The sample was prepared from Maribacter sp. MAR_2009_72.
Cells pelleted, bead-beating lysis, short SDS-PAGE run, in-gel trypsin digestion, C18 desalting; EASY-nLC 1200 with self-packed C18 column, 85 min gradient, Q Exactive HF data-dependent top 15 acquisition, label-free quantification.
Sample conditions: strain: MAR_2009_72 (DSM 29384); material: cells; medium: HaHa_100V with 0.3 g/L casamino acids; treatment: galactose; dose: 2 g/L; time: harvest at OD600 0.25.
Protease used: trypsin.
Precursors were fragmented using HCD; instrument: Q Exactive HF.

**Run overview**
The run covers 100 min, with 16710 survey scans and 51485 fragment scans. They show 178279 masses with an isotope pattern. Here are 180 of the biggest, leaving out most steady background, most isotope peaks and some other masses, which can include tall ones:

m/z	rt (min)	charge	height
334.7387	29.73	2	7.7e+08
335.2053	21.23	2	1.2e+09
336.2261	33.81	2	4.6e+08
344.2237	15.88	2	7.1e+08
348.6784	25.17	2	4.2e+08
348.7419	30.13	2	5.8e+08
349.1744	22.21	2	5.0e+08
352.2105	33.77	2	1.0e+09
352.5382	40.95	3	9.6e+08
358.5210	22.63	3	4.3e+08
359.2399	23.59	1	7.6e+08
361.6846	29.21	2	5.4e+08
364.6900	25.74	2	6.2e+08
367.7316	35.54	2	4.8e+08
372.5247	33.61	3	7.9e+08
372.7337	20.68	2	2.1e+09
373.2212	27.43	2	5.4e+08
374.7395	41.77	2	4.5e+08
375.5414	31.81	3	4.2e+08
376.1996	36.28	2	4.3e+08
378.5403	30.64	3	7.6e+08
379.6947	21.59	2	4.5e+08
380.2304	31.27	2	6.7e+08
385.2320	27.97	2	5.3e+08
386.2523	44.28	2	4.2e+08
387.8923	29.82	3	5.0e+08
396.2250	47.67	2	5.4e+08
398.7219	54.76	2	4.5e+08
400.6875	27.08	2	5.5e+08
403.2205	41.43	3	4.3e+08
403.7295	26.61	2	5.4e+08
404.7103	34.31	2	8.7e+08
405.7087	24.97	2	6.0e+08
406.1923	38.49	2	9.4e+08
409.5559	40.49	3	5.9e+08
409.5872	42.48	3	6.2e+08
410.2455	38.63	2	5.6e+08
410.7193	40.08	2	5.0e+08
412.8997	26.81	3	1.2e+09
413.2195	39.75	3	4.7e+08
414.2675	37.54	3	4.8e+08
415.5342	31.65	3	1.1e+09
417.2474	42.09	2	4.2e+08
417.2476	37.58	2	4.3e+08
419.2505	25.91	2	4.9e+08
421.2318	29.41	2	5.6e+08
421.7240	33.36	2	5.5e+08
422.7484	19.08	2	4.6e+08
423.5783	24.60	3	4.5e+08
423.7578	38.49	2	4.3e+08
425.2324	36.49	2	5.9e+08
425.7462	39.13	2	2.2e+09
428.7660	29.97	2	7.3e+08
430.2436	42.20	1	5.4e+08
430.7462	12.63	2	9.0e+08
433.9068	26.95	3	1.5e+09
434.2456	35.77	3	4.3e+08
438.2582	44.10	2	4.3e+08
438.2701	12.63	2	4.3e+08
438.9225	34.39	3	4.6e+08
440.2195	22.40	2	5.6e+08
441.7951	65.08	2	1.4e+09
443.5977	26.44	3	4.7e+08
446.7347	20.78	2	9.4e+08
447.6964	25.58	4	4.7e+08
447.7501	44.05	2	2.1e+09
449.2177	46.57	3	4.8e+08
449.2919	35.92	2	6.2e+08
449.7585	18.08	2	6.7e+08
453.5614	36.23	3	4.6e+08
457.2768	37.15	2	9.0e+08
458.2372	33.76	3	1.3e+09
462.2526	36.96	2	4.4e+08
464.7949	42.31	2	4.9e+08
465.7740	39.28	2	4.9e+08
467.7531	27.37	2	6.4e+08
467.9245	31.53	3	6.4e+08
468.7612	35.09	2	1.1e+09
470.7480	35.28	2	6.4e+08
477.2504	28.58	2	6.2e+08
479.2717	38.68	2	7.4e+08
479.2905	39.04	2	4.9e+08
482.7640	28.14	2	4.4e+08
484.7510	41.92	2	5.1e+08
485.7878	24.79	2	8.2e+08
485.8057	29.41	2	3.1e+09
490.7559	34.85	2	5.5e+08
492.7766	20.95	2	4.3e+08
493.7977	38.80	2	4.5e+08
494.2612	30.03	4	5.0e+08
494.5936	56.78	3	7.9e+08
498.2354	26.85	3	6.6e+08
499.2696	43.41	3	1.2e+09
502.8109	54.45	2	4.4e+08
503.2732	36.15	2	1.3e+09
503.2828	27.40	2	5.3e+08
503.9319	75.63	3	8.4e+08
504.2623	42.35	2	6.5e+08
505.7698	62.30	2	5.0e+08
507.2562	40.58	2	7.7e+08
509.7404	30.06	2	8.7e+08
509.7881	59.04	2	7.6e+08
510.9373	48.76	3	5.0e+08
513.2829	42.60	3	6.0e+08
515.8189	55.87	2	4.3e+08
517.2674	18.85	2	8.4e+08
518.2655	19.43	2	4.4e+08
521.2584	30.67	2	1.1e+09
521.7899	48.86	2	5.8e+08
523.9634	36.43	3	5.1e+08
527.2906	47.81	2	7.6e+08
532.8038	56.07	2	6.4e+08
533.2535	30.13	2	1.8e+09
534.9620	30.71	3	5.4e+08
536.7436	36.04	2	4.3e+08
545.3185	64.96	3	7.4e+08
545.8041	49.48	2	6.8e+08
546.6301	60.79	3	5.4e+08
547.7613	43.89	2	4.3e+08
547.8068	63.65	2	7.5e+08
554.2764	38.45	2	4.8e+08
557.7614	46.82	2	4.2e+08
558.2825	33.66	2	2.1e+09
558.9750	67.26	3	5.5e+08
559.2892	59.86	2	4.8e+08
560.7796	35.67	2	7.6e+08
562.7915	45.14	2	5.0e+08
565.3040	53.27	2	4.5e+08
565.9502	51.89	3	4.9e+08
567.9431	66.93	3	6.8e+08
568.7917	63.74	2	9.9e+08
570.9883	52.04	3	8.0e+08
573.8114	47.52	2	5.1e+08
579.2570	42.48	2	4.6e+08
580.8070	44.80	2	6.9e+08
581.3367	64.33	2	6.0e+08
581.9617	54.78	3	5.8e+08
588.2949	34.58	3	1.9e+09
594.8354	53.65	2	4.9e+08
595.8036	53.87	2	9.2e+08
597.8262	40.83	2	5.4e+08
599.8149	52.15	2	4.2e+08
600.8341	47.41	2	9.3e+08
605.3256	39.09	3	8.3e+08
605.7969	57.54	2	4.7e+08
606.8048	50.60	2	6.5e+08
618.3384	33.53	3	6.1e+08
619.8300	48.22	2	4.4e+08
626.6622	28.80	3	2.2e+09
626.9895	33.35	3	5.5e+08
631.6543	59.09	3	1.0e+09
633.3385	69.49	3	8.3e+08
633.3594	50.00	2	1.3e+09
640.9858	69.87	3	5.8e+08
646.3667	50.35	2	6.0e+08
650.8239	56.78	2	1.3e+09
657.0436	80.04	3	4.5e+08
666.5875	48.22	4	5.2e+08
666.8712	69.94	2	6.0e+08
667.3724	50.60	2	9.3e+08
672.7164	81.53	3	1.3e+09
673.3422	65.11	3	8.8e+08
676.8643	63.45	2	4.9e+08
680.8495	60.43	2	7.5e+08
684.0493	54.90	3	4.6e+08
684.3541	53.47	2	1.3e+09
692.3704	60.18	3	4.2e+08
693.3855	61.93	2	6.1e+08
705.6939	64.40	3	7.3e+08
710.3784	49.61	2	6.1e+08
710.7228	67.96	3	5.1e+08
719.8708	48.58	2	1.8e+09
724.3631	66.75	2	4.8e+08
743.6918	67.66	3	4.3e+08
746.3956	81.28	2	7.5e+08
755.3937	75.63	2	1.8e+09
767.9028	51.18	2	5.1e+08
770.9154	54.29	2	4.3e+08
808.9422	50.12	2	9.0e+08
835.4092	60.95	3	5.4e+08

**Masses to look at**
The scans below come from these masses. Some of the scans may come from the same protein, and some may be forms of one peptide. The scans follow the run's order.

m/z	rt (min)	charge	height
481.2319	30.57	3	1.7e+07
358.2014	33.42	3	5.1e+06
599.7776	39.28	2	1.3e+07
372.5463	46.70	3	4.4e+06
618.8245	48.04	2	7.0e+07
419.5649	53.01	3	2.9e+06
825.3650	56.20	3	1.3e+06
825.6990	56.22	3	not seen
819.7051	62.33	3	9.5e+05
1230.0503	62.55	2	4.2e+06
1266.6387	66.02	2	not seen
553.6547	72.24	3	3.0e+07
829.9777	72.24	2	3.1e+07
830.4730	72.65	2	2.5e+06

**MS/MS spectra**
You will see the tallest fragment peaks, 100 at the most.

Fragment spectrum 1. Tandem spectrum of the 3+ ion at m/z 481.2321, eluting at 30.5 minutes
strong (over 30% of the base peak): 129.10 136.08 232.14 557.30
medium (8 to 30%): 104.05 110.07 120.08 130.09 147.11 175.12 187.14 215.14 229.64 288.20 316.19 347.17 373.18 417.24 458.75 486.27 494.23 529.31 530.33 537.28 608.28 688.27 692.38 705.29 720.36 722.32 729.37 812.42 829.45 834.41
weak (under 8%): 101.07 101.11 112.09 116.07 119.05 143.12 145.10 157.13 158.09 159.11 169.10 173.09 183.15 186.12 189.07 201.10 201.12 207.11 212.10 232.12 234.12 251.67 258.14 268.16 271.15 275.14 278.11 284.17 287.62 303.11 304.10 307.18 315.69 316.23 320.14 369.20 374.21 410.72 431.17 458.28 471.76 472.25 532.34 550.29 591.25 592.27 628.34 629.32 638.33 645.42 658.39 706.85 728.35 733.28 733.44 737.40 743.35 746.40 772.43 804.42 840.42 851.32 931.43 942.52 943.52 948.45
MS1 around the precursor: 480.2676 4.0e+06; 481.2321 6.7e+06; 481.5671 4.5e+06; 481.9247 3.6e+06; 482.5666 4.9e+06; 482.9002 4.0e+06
Best candidate: SREIAYNNFDGR
Match confidence: very strong
From: Type IX secretion system outer membrane channel protein PorV (porV, A0ABU7IYS2, Maribacter cobaltidurans)
Annotation: 175.12 is y1, 232.14 is y2, 347.17 is y3, 494.23 is y4, 608.28 is y5, 722.32 is y6, 373.18 is b3, 486.27 is b4, 557.30 is b5, 720.36 is b6, 834.41 is b7, 948.45 is b8, 158.09 is y1-NH3, 591.25 is y5-NH3, 705.29 is y6-NH3, 931.43 is b8-NH3, 529.31 is a5, 692.38 is a6, 278.11 is internal YN, 112.09 is Imm-R-NH3, 120.08 is Imm-F, 136.08 is Imm-Y

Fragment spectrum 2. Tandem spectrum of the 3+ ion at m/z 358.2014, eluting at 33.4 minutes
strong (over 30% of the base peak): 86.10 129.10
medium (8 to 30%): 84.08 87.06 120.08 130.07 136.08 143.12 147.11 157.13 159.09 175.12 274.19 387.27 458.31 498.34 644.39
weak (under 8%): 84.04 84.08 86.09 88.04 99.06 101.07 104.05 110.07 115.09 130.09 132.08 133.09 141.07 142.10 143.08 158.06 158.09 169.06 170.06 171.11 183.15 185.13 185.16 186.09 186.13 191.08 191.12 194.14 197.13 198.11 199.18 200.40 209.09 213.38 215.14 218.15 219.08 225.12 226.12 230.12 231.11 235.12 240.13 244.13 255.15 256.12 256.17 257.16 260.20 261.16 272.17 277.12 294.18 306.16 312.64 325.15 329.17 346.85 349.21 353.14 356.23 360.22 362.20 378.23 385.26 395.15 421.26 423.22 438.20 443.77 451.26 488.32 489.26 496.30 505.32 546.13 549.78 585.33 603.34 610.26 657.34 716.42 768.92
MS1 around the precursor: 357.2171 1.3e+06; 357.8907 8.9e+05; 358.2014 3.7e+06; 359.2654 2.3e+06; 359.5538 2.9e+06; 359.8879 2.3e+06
Best candidate: NADKWALVR
Match confidence: strong
From: Uncharacterized protein (SAMN05192540_2698, A0A1H4QX14, Maribacter dokdonensis)
Annotation: 175.12 is y1, 274.19 is y2, 387.27 is y3, 194.14 is y3 2+, 458.31 is y4, 644.39 is y5, 186.09 is b2, 257.16 is y2-NH3, 378.23 is y6-NH3 2+, 169.06 is b2-NH3, 87.06 is a1, 158.09 is a2, 84.08 is Imm-K-NH3, 86.10 is Imm-L/I, 88.04 is Imm-D, 159.09 is Imm-W

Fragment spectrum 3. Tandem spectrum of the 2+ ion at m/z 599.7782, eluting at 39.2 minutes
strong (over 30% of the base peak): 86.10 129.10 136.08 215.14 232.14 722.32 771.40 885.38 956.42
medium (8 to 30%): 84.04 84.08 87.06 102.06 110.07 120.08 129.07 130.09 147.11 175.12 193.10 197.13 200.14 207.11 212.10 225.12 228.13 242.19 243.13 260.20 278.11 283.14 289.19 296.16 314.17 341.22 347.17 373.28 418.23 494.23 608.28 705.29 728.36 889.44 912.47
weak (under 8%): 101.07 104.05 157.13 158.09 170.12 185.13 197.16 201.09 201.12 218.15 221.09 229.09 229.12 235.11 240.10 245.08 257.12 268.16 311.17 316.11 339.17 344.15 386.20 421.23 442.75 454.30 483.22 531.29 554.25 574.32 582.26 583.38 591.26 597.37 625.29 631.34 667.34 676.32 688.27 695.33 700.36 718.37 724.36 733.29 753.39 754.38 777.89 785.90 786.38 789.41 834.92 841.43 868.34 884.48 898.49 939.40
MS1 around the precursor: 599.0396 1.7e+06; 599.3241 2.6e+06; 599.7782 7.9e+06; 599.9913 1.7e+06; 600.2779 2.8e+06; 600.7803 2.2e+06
Against scan 1, this peptide measures about 243.13 Da lighter. Shared peaks include scan 1's y1, y2, y3, y4, y5 and y6. Moved by the same mass: scan 1's b4 to 243.13 (b2 here), b5 to 314.17 (b3 here).
Best candidate: EIAYNNFDGR
Match confidence: very strong
From: Type IX secretion system outer membrane channel protein PorV (porV, A0ABU7IYS2, Maribacter cobaltidurans)
Annotation: 175.12 is y1, 232.14 is y2, 347.17 is y3, 494.23 is y4, 608.28 is y5, 722.32 is y6, 885.38 is y7, 956.42 is y8, 243.13 is b2, 314.17 is b3, 158.09 is y1-NH3, 705.29 is y6-NH3, 939.40 is y8-NH3, 225.12 is b2-H2O, 296.16 is b3-H2O, 102.06 is a1, 215.14 is a2, 157.13 is internal IA-CO, 185.13 is internal IA, 207.11 is internal AY-CO, 229.09 is internal NN, 235.11 is internal AY, 278.11 is internal YN, 84.04 is Imm-E-H2O, 86.10 is Imm-L/I, 87.06 is Imm-N, 120.08 is Imm-F, 136.08 is Imm-Y

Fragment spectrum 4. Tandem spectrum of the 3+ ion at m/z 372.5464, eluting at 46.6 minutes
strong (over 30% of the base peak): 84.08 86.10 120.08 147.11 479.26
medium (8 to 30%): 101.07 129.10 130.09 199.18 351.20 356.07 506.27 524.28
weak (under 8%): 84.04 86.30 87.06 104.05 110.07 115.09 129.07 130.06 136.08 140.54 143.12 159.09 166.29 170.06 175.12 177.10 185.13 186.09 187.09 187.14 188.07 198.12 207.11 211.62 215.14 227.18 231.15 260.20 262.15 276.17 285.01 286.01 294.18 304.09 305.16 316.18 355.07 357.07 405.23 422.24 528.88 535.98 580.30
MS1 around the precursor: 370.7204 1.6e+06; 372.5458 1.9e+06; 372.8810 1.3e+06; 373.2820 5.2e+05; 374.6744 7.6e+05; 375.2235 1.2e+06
Best candidate: KFFTLGAGFK
Match confidence: very strong
From: Type IX secretion system outer membrane channel protein PorV (porV, A0ABU7IYS2, Maribacter cobaltidurans)
Annotation: 147.11 is y1, 294.18 is y2, 351.20 is y3, 422.24 is y4, 211.62 is y4 2+, 479.26 is y5, 276.17 is b2, 524.28 is b4, 129.10 is y1-H2O, 130.09 is y1-NH3, 405.23 is b3-H2O, 506.27 is b4-H2O, 101.07 is internal GA-CO, 129.07 is internal GA, 186.09 is internal GAG, 187.14 is internal TL-CO, 215.14 is internal TL, 84.08 is Imm-K-NH3, 86.10 is Imm-L/I, 120.08 is Imm-F

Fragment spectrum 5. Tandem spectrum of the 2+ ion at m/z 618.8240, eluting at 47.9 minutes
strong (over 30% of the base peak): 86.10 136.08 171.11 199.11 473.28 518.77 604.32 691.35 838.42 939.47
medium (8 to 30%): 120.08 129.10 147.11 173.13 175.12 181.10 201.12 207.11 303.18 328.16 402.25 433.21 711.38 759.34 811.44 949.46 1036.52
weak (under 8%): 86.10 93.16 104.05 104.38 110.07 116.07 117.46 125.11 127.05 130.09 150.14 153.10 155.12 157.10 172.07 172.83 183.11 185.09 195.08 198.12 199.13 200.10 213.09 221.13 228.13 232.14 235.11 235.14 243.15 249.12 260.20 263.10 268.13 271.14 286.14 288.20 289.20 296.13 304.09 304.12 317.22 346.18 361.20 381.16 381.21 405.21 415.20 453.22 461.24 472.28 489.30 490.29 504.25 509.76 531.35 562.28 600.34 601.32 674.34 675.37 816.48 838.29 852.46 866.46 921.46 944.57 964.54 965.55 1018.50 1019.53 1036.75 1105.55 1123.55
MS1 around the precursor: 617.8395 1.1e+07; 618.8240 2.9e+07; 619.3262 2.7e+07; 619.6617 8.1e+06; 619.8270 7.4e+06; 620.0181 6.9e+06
Best candidate: LSPTFSMAVAGR
Match confidence: very strong
From: Type IX secretion system outer membrane channel protein PorV (porV, A0ABU7IYS2, Maribacter cobaltidurans)
Annotation: 175.12 is y1, 232.14 is y2, 303.18 is y3, 402.25 is y4, 473.28 is y5, 604.32 is y6, 691.35 is y7, 838.42 is y8, 939.47 is y9, 1036.52 is y10, 518.77 is y10 2+, 1123.55 is y11, 562.28 is y11 2+, 201.12 is b2, 921.46 is y9-H2O, 461.24 is y9-H2O 2+, 509.76 is y10-H2O 2+, 1105.55 is y11-H2O, 183.11 is b2-H2O, 381.21 is b4-H2O, 173.13 is a2, 157.10 is internal SP-CO, 171.11 is internal AV, 181.10 is internal PT-H2O, 185.09 is internal SP, 199.11 is internal PT, 207.11 is internal FS-CO, 221.13 is internal TF-CO, 228.13 is internal VAG, 235.11 is internal FS, 249.12 is internal TF, 328.16 is internal PTF-H2O, 346.18 is internal PTF, 433.21 is internal SPTF, 86.10 is Imm-L/I, 104.05 is Imm-M, 120.08 is Imm-F

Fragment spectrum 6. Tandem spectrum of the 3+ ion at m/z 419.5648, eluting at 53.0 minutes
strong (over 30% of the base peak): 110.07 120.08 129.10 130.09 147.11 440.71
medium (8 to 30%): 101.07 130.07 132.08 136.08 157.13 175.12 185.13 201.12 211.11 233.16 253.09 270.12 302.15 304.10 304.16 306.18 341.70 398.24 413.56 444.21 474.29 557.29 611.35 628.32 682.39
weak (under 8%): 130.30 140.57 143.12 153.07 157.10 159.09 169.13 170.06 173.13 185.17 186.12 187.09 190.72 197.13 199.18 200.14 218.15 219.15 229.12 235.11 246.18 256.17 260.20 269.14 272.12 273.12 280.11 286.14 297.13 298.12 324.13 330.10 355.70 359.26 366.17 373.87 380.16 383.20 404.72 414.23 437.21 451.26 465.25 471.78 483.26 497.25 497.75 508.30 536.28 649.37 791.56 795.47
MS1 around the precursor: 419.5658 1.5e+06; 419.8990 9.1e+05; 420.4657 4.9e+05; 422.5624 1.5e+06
Best candidate: QWFLAHDLVK
Match confidence: very strong
Annotation: 147.11 is y1, 246.18 is y2, 359.26 is y3, 474.29 is y4, 611.35 is y5, 306.18 is y5 2+, 682.39 is y6, 341.70 is y6 2+, 795.47 is y7, 398.24 is y7 2+, 471.78 is y8 2+, 129.10 is y1-H2O, 130.09 is y1-NH3, 297.13 is b2-H2O, 298.12 is b2-NH3, 444.21 is b3-H2O, 557.29 is b4-H2O, 628.32 is b5-H2O, 383.20 is b6-H2O 2+, 440.71 is b7-H2O 2+, 497.25 is b8-H2O 2+, 497.75 is b8-NH3 2+, 101.07 is a1, 413.56 is precursor-H2O 3+, 157.13 is internal LA-CO, 185.13 is internal LA, 201.12 is internal DL-CO, 229.12 is internal DL, 253.09 is internal HD, 324.13 is internal AHD, 366.17 is internal HDL, 437.21 is internal LAHD, 465.25 is internal HDLV, 110.07 is Imm-H, 120.08 is Imm-F, 159.09 is Imm-W

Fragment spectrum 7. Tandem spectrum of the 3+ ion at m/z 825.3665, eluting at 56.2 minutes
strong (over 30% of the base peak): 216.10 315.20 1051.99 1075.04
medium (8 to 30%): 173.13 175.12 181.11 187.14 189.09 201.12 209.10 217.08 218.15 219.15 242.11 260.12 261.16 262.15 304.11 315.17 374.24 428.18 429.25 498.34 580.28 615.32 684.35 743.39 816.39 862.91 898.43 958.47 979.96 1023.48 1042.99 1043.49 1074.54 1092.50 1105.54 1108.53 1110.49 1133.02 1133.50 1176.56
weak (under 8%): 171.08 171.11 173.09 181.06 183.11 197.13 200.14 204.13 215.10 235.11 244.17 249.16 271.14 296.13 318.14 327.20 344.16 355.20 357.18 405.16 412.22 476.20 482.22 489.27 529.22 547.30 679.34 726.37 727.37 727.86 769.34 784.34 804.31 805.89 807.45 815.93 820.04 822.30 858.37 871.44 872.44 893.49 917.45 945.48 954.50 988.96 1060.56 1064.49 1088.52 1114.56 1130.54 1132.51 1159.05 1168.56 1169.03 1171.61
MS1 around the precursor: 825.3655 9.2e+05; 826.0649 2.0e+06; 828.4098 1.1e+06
Best candidate: SAGMGDM(ox)GVATSTDAFSQQWNPAK as its M+1 isotope
Match confidence: moderate
Alternatives: SAGM(ox)GDMGVATSTDAFSQQWNPAK as its M+1 isotope (very weak)
The peaks do not settle the modification site.
From: Type IX secretion system outer membrane channel protein PorV (porV, A0ABU7IYS2, Maribacter cobaltidurans)
Annotation (top candidate): 218.15 is y2, 315.20 is y3, 429.25 is y4, 615.32 is y5, 743.39 is y6, 871.44 is y7, 958.47 is y8, 1105.54 is y9, 1176.56 is y10, 216.10 is b3, 822.30 is b9, 200.14 is y2-H2O, 201.12 is y2-NH3, 412.22 is y4-NH3, 1088.52 is y9-NH3, 580.28 is y10-NH3 2+, 804.31 is b9-H2O, 242.11 is internal ATS-H2O, 260.12 is internal ATS, 344.16 is internal SQQ, 405.16 is internal TSTD, 872.44 is y7 13C

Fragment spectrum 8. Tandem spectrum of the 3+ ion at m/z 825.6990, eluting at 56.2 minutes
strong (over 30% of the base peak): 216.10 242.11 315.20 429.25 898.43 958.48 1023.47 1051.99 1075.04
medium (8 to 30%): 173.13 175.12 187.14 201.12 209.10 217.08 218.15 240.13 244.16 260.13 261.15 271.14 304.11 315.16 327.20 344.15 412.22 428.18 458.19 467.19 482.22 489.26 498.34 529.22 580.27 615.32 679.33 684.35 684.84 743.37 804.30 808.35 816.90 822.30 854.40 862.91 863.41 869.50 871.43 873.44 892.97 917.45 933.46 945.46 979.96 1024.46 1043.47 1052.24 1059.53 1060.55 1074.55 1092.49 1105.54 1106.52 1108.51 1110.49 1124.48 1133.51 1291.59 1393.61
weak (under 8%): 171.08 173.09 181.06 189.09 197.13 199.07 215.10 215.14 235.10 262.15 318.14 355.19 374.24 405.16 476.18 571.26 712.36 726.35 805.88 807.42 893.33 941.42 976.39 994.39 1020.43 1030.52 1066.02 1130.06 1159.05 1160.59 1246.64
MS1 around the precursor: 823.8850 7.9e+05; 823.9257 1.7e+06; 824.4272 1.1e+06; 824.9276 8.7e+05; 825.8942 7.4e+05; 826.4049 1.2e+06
Best candidate: SAGMGDM(ox)GVATSTDAFSQQWNPAK as its M+2 isotope
Match confidence: moderate
Alternatives: SAGM(ox)GDMGVATSTDAFSQQWNPAK as its M+2 isotope (very weak)
The peaks do not settle the modification site.
From: Type IX secretion system outer membrane channel protein PorV (porV, A0ABU7IYS2, Maribacter cobaltidurans)
Annotation (top candidate): 218.15 is y2, 315.20 is y3, 429.25 is y4, 615.32 is y5, 743.37 is y6, 871.43 is y7, 958.48 is y8, 1105.54 is y9, 1291.59 is y11, 216.10 is b3, 822.30 is b9, 994.39 is b11, 201.12 is y2-NH3, 412.22 is y4-NH3, 726.35 is y6-NH3, 854.40 is y7-NH3, 804.30 is b9-H2O, 976.39 is b11-H2O, 242.11 is internal ATS-H2O, 260.13 is internal ATS, 304.11 is internal STD, 344.15 is internal SQQ, 405.16 is internal TSTD

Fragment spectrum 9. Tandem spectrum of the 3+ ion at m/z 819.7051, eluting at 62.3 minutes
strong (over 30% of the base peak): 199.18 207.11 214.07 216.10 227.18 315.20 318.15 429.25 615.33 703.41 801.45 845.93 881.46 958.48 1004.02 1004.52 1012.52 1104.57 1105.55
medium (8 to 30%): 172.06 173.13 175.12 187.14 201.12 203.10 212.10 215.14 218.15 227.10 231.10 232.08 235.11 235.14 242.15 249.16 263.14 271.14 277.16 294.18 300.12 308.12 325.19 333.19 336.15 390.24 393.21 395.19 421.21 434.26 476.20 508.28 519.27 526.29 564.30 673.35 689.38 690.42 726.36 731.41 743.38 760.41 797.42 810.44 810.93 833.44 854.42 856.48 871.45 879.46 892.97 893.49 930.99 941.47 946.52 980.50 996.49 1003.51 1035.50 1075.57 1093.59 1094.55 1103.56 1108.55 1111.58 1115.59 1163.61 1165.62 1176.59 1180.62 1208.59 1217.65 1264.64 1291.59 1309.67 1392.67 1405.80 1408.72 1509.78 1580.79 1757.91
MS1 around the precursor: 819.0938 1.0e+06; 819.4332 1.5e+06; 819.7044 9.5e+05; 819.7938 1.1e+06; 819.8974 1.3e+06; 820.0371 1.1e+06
Best candidate: SAGMGDMGVATSTDAFSQQWNPAK
Match confidence: strong
From: Type IX secretion system outer membrane channel protein PorV (porV, A0ABU7IYS2, Maribacter cobaltidurans)
Annotation: 218.15 is y2, 315.20 is y3, 429.25 is y4, 615.33 is y5, 743.38 is y6, 871.45 is y7, 958.48 is y8, 1105.55 is y9, 1176.59 is y10, 1392.67 is y12, 216.10 is b3, 201.12 is y2-NH3, 726.36 is y6-NH3, 854.42 is y7-NH3
Probably mixed in: KSLESFLGNVESSLK/2 at m/z 819.43, with 434.26 is y4, 833.44 is y8, 946.52 is y9, 1093.59 is y10, 1180.62 is y11, 1309.67 is y12, 1509.78 is y14

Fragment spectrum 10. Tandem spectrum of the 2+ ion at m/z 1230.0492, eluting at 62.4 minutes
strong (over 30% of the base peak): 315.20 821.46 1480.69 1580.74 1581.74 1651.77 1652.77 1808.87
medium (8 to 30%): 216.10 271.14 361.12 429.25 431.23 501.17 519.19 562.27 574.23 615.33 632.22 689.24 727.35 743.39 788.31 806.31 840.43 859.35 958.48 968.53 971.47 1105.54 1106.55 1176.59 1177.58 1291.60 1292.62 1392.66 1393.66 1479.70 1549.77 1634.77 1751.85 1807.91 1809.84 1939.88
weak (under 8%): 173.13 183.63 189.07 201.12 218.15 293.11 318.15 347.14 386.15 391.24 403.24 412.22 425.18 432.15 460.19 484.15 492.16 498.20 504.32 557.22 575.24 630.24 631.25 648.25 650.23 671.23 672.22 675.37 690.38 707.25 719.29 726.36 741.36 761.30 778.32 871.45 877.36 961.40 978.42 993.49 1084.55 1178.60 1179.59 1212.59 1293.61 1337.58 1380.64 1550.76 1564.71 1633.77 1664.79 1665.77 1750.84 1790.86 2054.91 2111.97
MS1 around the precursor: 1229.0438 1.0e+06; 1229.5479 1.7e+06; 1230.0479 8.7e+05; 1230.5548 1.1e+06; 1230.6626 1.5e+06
Best candidate: SAGMGDMGVATSTDAFSQQWNPAK as its M+2 isotope
Match confidence: very strong
From: Type IX secretion system outer membrane channel protein PorV (porV, A0ABU7IYS2, Maribacter cobaltidurans)
Annotation: 218.15 is y2, 315.20 is y3, 429.25 is y4, 615.33 is y5, 743.39 is y6, 871.45 is y7, 958.48 is y8, 1105.54 is y9, 1176.59 is y10, 1291.60 is y11, 1392.66 is y12, 1479.70 is y13, 1580.74 is y14, 1651.77 is y15, 1750.84 is y16, 216.10 is b3, 347.14 is b4, 519.19 is b6, 650.23 is b7, 707.25 is b8, 806.31 is b9, 877.36 is b10, 978.42 is b11, 201.12 is y2-NH3, 412.22 is y4-NH3, 726.36 is y6-NH3, 1633.77 is y15-H2O, 1790.86 is y17-NH3, 386.15 is b5-H2O, 501.17 is b6-H2O, 632.22 is b7-H2O, 689.24 is b8-H2O, 788.31 is b9-H2O, 859.35 is b10-H2O, 778.32 is a9, 361.12 is internal GMGD, 1106.55 is y9 13C, 1292.62 is y11 13C, 1393.66 is y12 13C, 1480.69 is y13 13C, 1581.74 is y14 13C, 1634.77 is y15-H2O 13C, 1652.77 is y15 13C, 1751.85 is y16 13C

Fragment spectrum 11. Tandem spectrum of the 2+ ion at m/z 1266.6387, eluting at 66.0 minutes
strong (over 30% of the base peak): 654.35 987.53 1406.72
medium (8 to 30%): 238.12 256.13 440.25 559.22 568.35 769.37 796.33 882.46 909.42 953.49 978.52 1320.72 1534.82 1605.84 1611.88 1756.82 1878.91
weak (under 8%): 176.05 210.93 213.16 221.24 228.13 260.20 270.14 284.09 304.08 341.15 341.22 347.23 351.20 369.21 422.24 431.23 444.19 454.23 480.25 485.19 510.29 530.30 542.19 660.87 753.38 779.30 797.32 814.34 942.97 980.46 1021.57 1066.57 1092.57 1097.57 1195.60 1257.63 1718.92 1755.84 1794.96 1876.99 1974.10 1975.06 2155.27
Best candidate: (pyro)-QFANDPGTIAKPNELALDGSYSLK
Match confidence: moderate
Alternatives: (pyro)-QFANDPGTLAKPNELALDGSYSLK (very weak)
I/L variants: identical fragment masses.
From: Type IX secretion system outer membrane channel protein PorV (porV, A0ABU7IYS2, Maribacter cobaltidurans)
Annotation (top candidate): 260.20 is y2, 347.23 is y3, 510.29 is y4, 654.35 is y6, 769.37 is y7, 882.46 is y8, 953.49 is y9, 1066.57 is y10, 1195.60 is y11, 1406.72 is y13, 1534.82 is y14, 1605.84 is y15, 1718.92 is y16, 1876.99 is y18, 987.53 is y19 2+, 444.19 is b4, 559.22 is b5, 814.34 is b8, 1878.91 is b18, 978.52 is y19-H2O 2+, 542.19 is b5-NH3, 796.33 is b8-H2O, 797.32 is b8-NH3, 909.42 is b9-H2O, 980.46 is b10-H2O, 1257.63 is precursor-H2O 2+, 238.12 is internal PGT-H2O, 256.13 is internal PGT, 341.15 is internal PNE, 369.21 is internal PGTI, 440.25 is internal PGTIA, 568.35 is internal PGTIAK

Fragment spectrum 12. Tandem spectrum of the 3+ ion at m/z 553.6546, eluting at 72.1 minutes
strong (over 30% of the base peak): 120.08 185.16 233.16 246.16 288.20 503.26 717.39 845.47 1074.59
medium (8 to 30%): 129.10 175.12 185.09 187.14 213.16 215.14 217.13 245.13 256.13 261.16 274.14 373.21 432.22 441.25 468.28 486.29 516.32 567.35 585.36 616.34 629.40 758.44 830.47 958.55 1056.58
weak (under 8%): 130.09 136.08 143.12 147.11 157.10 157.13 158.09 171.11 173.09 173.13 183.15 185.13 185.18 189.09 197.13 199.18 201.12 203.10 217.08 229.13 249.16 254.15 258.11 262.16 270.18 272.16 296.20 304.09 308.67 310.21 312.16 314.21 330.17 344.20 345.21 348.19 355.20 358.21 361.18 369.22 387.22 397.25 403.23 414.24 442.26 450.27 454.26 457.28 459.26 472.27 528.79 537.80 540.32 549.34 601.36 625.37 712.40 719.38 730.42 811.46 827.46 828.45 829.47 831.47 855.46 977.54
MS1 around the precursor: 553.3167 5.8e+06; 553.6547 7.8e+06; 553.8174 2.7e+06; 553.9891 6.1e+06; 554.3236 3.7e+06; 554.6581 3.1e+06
Best candidate: VITTAVPFLTIAADAR
Match confidence: very strong
From: Type IX secretion system outer membrane channel protein PorV (porV, A0ABU7IYS2, Maribacter cobaltidurans)
Annotation: 175.12 is y1, 246.16 is y2, 361.18 is y3, 432.22 is y4, 503.26 is y5, 616.34 is y6, 308.67 is y6 2+, 717.39 is y7, 830.47 is y8, 977.54 is y9, 1074.59 is y10, 537.80 is y10 2+, 213.16 is b2, 314.21 is b3, 486.29 is b5, 585.36 is b6, 158.09 is y1-NH3, 229.13 is y2-NH3, 1056.58 is y10-H2O, 528.79 is y10-H2O 2+, 296.20 is b3-H2O, 468.28 is b5-H2O, 567.35 is b6-H2O, 811.46 is b8-H2O, 185.16 is a2, 143.12 is internal AV-CO, 157.13 is internal IA-CO, 171.11 is internal AV, 173.09 is internal TA, 185.09 is internal TT-H2O, 185.13 is internal IA, 187.14 is internal IT-CO, 197.13 is internal VP, 203.10 is internal TT, 215.14 is internal IT, 217.13 is internal PF-CO, 233.16 is internal FL-CO, 245.13 is internal PF, 254.15 is internal TAV-H2O, 256.13 is internal TTA-H2O, 258.11 is internal AAD, 261.16 is internal FL, 272.16 is internal TAV, 274.14 is internal TTA, 344.20 is internal VPF, 358.21 is internal PFL, 369.22 is internal TAVP, 373.21 is internal TTAV, 387.22 is internal ITTA, 457.28 is internal VPFL, 459.26 is internal PFLT, 120.08 is Imm-F

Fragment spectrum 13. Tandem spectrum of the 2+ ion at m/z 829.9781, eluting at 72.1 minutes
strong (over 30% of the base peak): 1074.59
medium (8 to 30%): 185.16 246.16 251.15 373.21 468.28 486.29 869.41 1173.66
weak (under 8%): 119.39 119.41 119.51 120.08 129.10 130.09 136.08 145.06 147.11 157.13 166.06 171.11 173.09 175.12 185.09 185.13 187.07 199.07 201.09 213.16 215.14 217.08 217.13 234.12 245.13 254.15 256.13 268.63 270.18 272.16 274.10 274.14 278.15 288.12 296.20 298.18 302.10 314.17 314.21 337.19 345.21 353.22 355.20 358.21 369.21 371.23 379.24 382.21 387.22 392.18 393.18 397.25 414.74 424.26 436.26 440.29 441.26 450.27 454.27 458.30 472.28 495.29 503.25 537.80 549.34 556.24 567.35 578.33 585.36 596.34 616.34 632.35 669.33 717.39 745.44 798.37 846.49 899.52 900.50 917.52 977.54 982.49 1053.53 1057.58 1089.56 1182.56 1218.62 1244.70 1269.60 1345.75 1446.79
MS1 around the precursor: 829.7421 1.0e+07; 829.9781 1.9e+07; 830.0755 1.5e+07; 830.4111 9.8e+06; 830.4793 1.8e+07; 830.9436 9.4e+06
Same neutral mass as scan 12, in a different charge state and at about the same time. The peaks in common include that scan's y1, y2, y5, y6, y7, y9, y10 and y10 2+.
Best candidate: VITTAVPFLTIAADAR
Match confidence: very strong
From: Type IX secretion system outer membrane channel protein PorV (porV, A0ABU7IYS2, Maribacter cobaltidurans)
Annotation: 175.12 is y1, 246.16 is y2, 503.25 is y5, 616.34 is y6, 717.39 is y7, 977.54 is y9, 1074.59 is y10, 537.80 is y10 2+, 1173.66 is y11, 1244.70 is y12, 1345.75 is y13, 1446.79 is y14, 213.16 is b2, 314.21 is b3, 486.29 is b5, 585.36 is b6, 1057.58 is y10-NH3, 578.33 is y11-H2O 2+, 296.20 is b3-H2O, 397.25 is b4-H2O, 468.28 is b5-H2O, 567.35 is b6-H2O, 185.16 is a2, 458.30 is a5, 157.13 is internal IA-CO, 171.11 is internal AV, 173.09 is internal TA, 185.13 is internal IA, 187.07 is internal AD, 215.14 is internal IT, 217.13 is internal PF-CO, 245.13 is internal PF, 254.15 is internal TAV-H2O, 256.13 is internal TTA-H2O, 272.16 is internal TAV, 274.14 is internal TTA, 358.21 is internal PFL, 369.21 is internal TAVP, 373.21 is internal TTAV, 387.22 is internal ITTA, 120.08 is Imm-F

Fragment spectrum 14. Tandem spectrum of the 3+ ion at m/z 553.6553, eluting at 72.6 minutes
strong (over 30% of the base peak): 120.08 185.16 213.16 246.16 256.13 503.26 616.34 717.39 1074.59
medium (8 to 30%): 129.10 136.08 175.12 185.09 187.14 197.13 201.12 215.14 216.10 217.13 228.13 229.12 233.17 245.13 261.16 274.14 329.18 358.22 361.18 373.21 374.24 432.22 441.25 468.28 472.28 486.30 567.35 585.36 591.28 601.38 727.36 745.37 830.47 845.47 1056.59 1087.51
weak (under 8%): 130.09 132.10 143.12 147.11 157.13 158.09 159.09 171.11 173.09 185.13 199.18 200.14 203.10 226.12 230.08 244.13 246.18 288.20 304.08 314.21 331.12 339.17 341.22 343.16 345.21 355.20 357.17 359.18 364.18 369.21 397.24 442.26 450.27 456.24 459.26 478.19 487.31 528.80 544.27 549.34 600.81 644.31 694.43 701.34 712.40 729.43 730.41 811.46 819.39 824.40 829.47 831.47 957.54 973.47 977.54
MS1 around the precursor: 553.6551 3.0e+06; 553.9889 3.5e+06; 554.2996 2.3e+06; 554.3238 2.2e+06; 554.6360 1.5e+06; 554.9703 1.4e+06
Same precursor as scan 12. The peaks in common include scan 12's y3, y4, y5, y6, y7, y8, y9 and y10.
Best candidate: VITTAVPFLTIAADAR
Match confidence: very strong
From: Type IX secretion system outer membrane channel protein PorV (porV, A0ABU7IYS2, Maribacter cobaltidurans)
Annotation: 175.12 is y1, 246.16 is y2, 361.18 is y3, 432.22 is y4, 503.26 is y5, 616.34 is y6, 717.39 is y7, 830.47 is y8, 977.54 is y9, 1074.59 is y10, 213.16 is b2, 314.21 is b3, 486.30 is b5, 585.36 is b6, 829.47 is b8, 158.09 is y1-NH3, 1056.59 is y10-H2O, 528.80 is y10-H2O 2+, 397.24 is b4-H2O, 468.28 is b5-H2O, 567.35 is b6-H2O, 185.16 is a2, 143.12 is internal AV-CO, 157.13 is internal IA-CO, 171.11 is internal AV, 173.09 is internal TA, 185.09 is internal TT-H2O, 185.13 is internal IA, 187.14 is internal IT-CO, 197.13 is internal VP, 203.10 is internal TT, 215.14 is internal IT, 217.13 is internal PF-CO, 245.13 is internal PF, 256.13 is internal TTA-H2O, 274.14 is internal TTA, 358.22 is internal PFL, 369.21 is internal TAVP, 373.21 is internal TTAV, 459.26 is internal PFLT, 120.08 is Imm-F
Probably mixed in: FSQDLIDLQNIINK/3 at m/z 554.30, with 147.11 is y1, 261.16 is y2, 374.24 is y3, 478.19 is b4, 591.28 is b5, 729.43 is y6, 819.39 is b7, 957.54 is y8

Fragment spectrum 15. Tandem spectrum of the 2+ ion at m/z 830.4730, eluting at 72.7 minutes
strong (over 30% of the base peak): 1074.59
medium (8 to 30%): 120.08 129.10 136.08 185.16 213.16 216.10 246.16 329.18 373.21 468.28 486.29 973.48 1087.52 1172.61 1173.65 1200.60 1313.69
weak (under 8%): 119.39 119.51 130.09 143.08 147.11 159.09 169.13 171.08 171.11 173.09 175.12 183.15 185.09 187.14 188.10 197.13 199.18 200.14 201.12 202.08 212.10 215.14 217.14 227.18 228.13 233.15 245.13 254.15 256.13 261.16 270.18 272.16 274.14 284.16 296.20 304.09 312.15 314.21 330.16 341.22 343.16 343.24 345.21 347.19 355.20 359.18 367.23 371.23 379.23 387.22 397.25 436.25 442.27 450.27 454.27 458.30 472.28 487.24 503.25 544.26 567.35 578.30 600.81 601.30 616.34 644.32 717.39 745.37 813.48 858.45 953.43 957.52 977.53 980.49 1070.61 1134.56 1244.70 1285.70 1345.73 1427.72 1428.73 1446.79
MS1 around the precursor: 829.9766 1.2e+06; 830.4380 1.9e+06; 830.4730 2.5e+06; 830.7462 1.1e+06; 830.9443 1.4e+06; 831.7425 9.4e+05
Best candidate: VITTAVPFLTIAADAR as its M+1 isotope
Match confidence: very strong
From: Type IX secretion system outer membrane channel protein PorV (porV, A0ABU7IYS2, Maribacter cobaltidurans)
Annotation: 175.12 is y1, 246.16 is y2, 503.25 is y5, 616.34 is y6, 717.39 is y7, 977.53 is y9, 1074.59 is y10, 1173.65 is y11, 1244.70 is y12, 1345.73 is y13, 1446.79 is y14, 213.16 is b2, 314.21 is b3, 486.29 is b5, 296.20 is b3-H2O, 397.25 is b4-H2O, 468.28 is b5-H2O, 567.35 is b6-H2O, 185.16 is a2, 458.30 is a5, 254.15 is internal TAV-H2O, 256.13 is internal TTA-H2O, 272.16 is internal TAV, 274.14 is internal TTA, 373.21 is internal TTAV, 387.22 is internal ITTA, 120.08 is Imm-F

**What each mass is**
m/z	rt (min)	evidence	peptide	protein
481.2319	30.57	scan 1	SREIAYNNFDGR	porV
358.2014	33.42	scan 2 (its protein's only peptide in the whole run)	NADKWALVR	Uncharacterized protein (A0A1H4QX14) (rests on one peptide)
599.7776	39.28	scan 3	EIAYNNFDGR	porV
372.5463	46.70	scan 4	KFFTLGAGFK	porV
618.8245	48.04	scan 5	LSPTFSMAVAGR	porV
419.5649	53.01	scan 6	QWFLAHDLVK	-
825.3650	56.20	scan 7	SAGMGDM(ox)GVATSTDAFSQQWNPAK as its M+1 isotope (site uncertain)	porV
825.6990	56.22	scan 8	SAGMGDM(ox)GVATSTDAFSQQWNPAK as its M+2 isotope (site uncertain)	porV
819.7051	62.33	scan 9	SAGMGDMGVATSTDAFSQQWNPAK	porV
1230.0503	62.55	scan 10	SAGMGDMGVATSTDAFSQQWNPAK as its M+2 isotope	porV
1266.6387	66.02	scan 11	(pyro)-QFANDPGTIAKPNELALDGSYSLK (I or L uncertain)	porV
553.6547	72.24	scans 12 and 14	VITTAVPFLTIAADAR	porV
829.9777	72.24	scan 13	VITTAVPFLTIAADAR	porV
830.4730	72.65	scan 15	VITTAVPFLTIAADAR as its M+1 isotope	porV

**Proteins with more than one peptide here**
- Scans 1, 3, 4, 5, 7, 8, 9, 10, 11, 12, 13, 14 and 15: 7 peptides of Type IX secretion system outer membrane channel protein PorV (porV, A0ABU7IYS2, Maribacter cobaltidurans). These scans cover residues 24-63, 121-156, 188-199 and 333-342 of its 382 residues.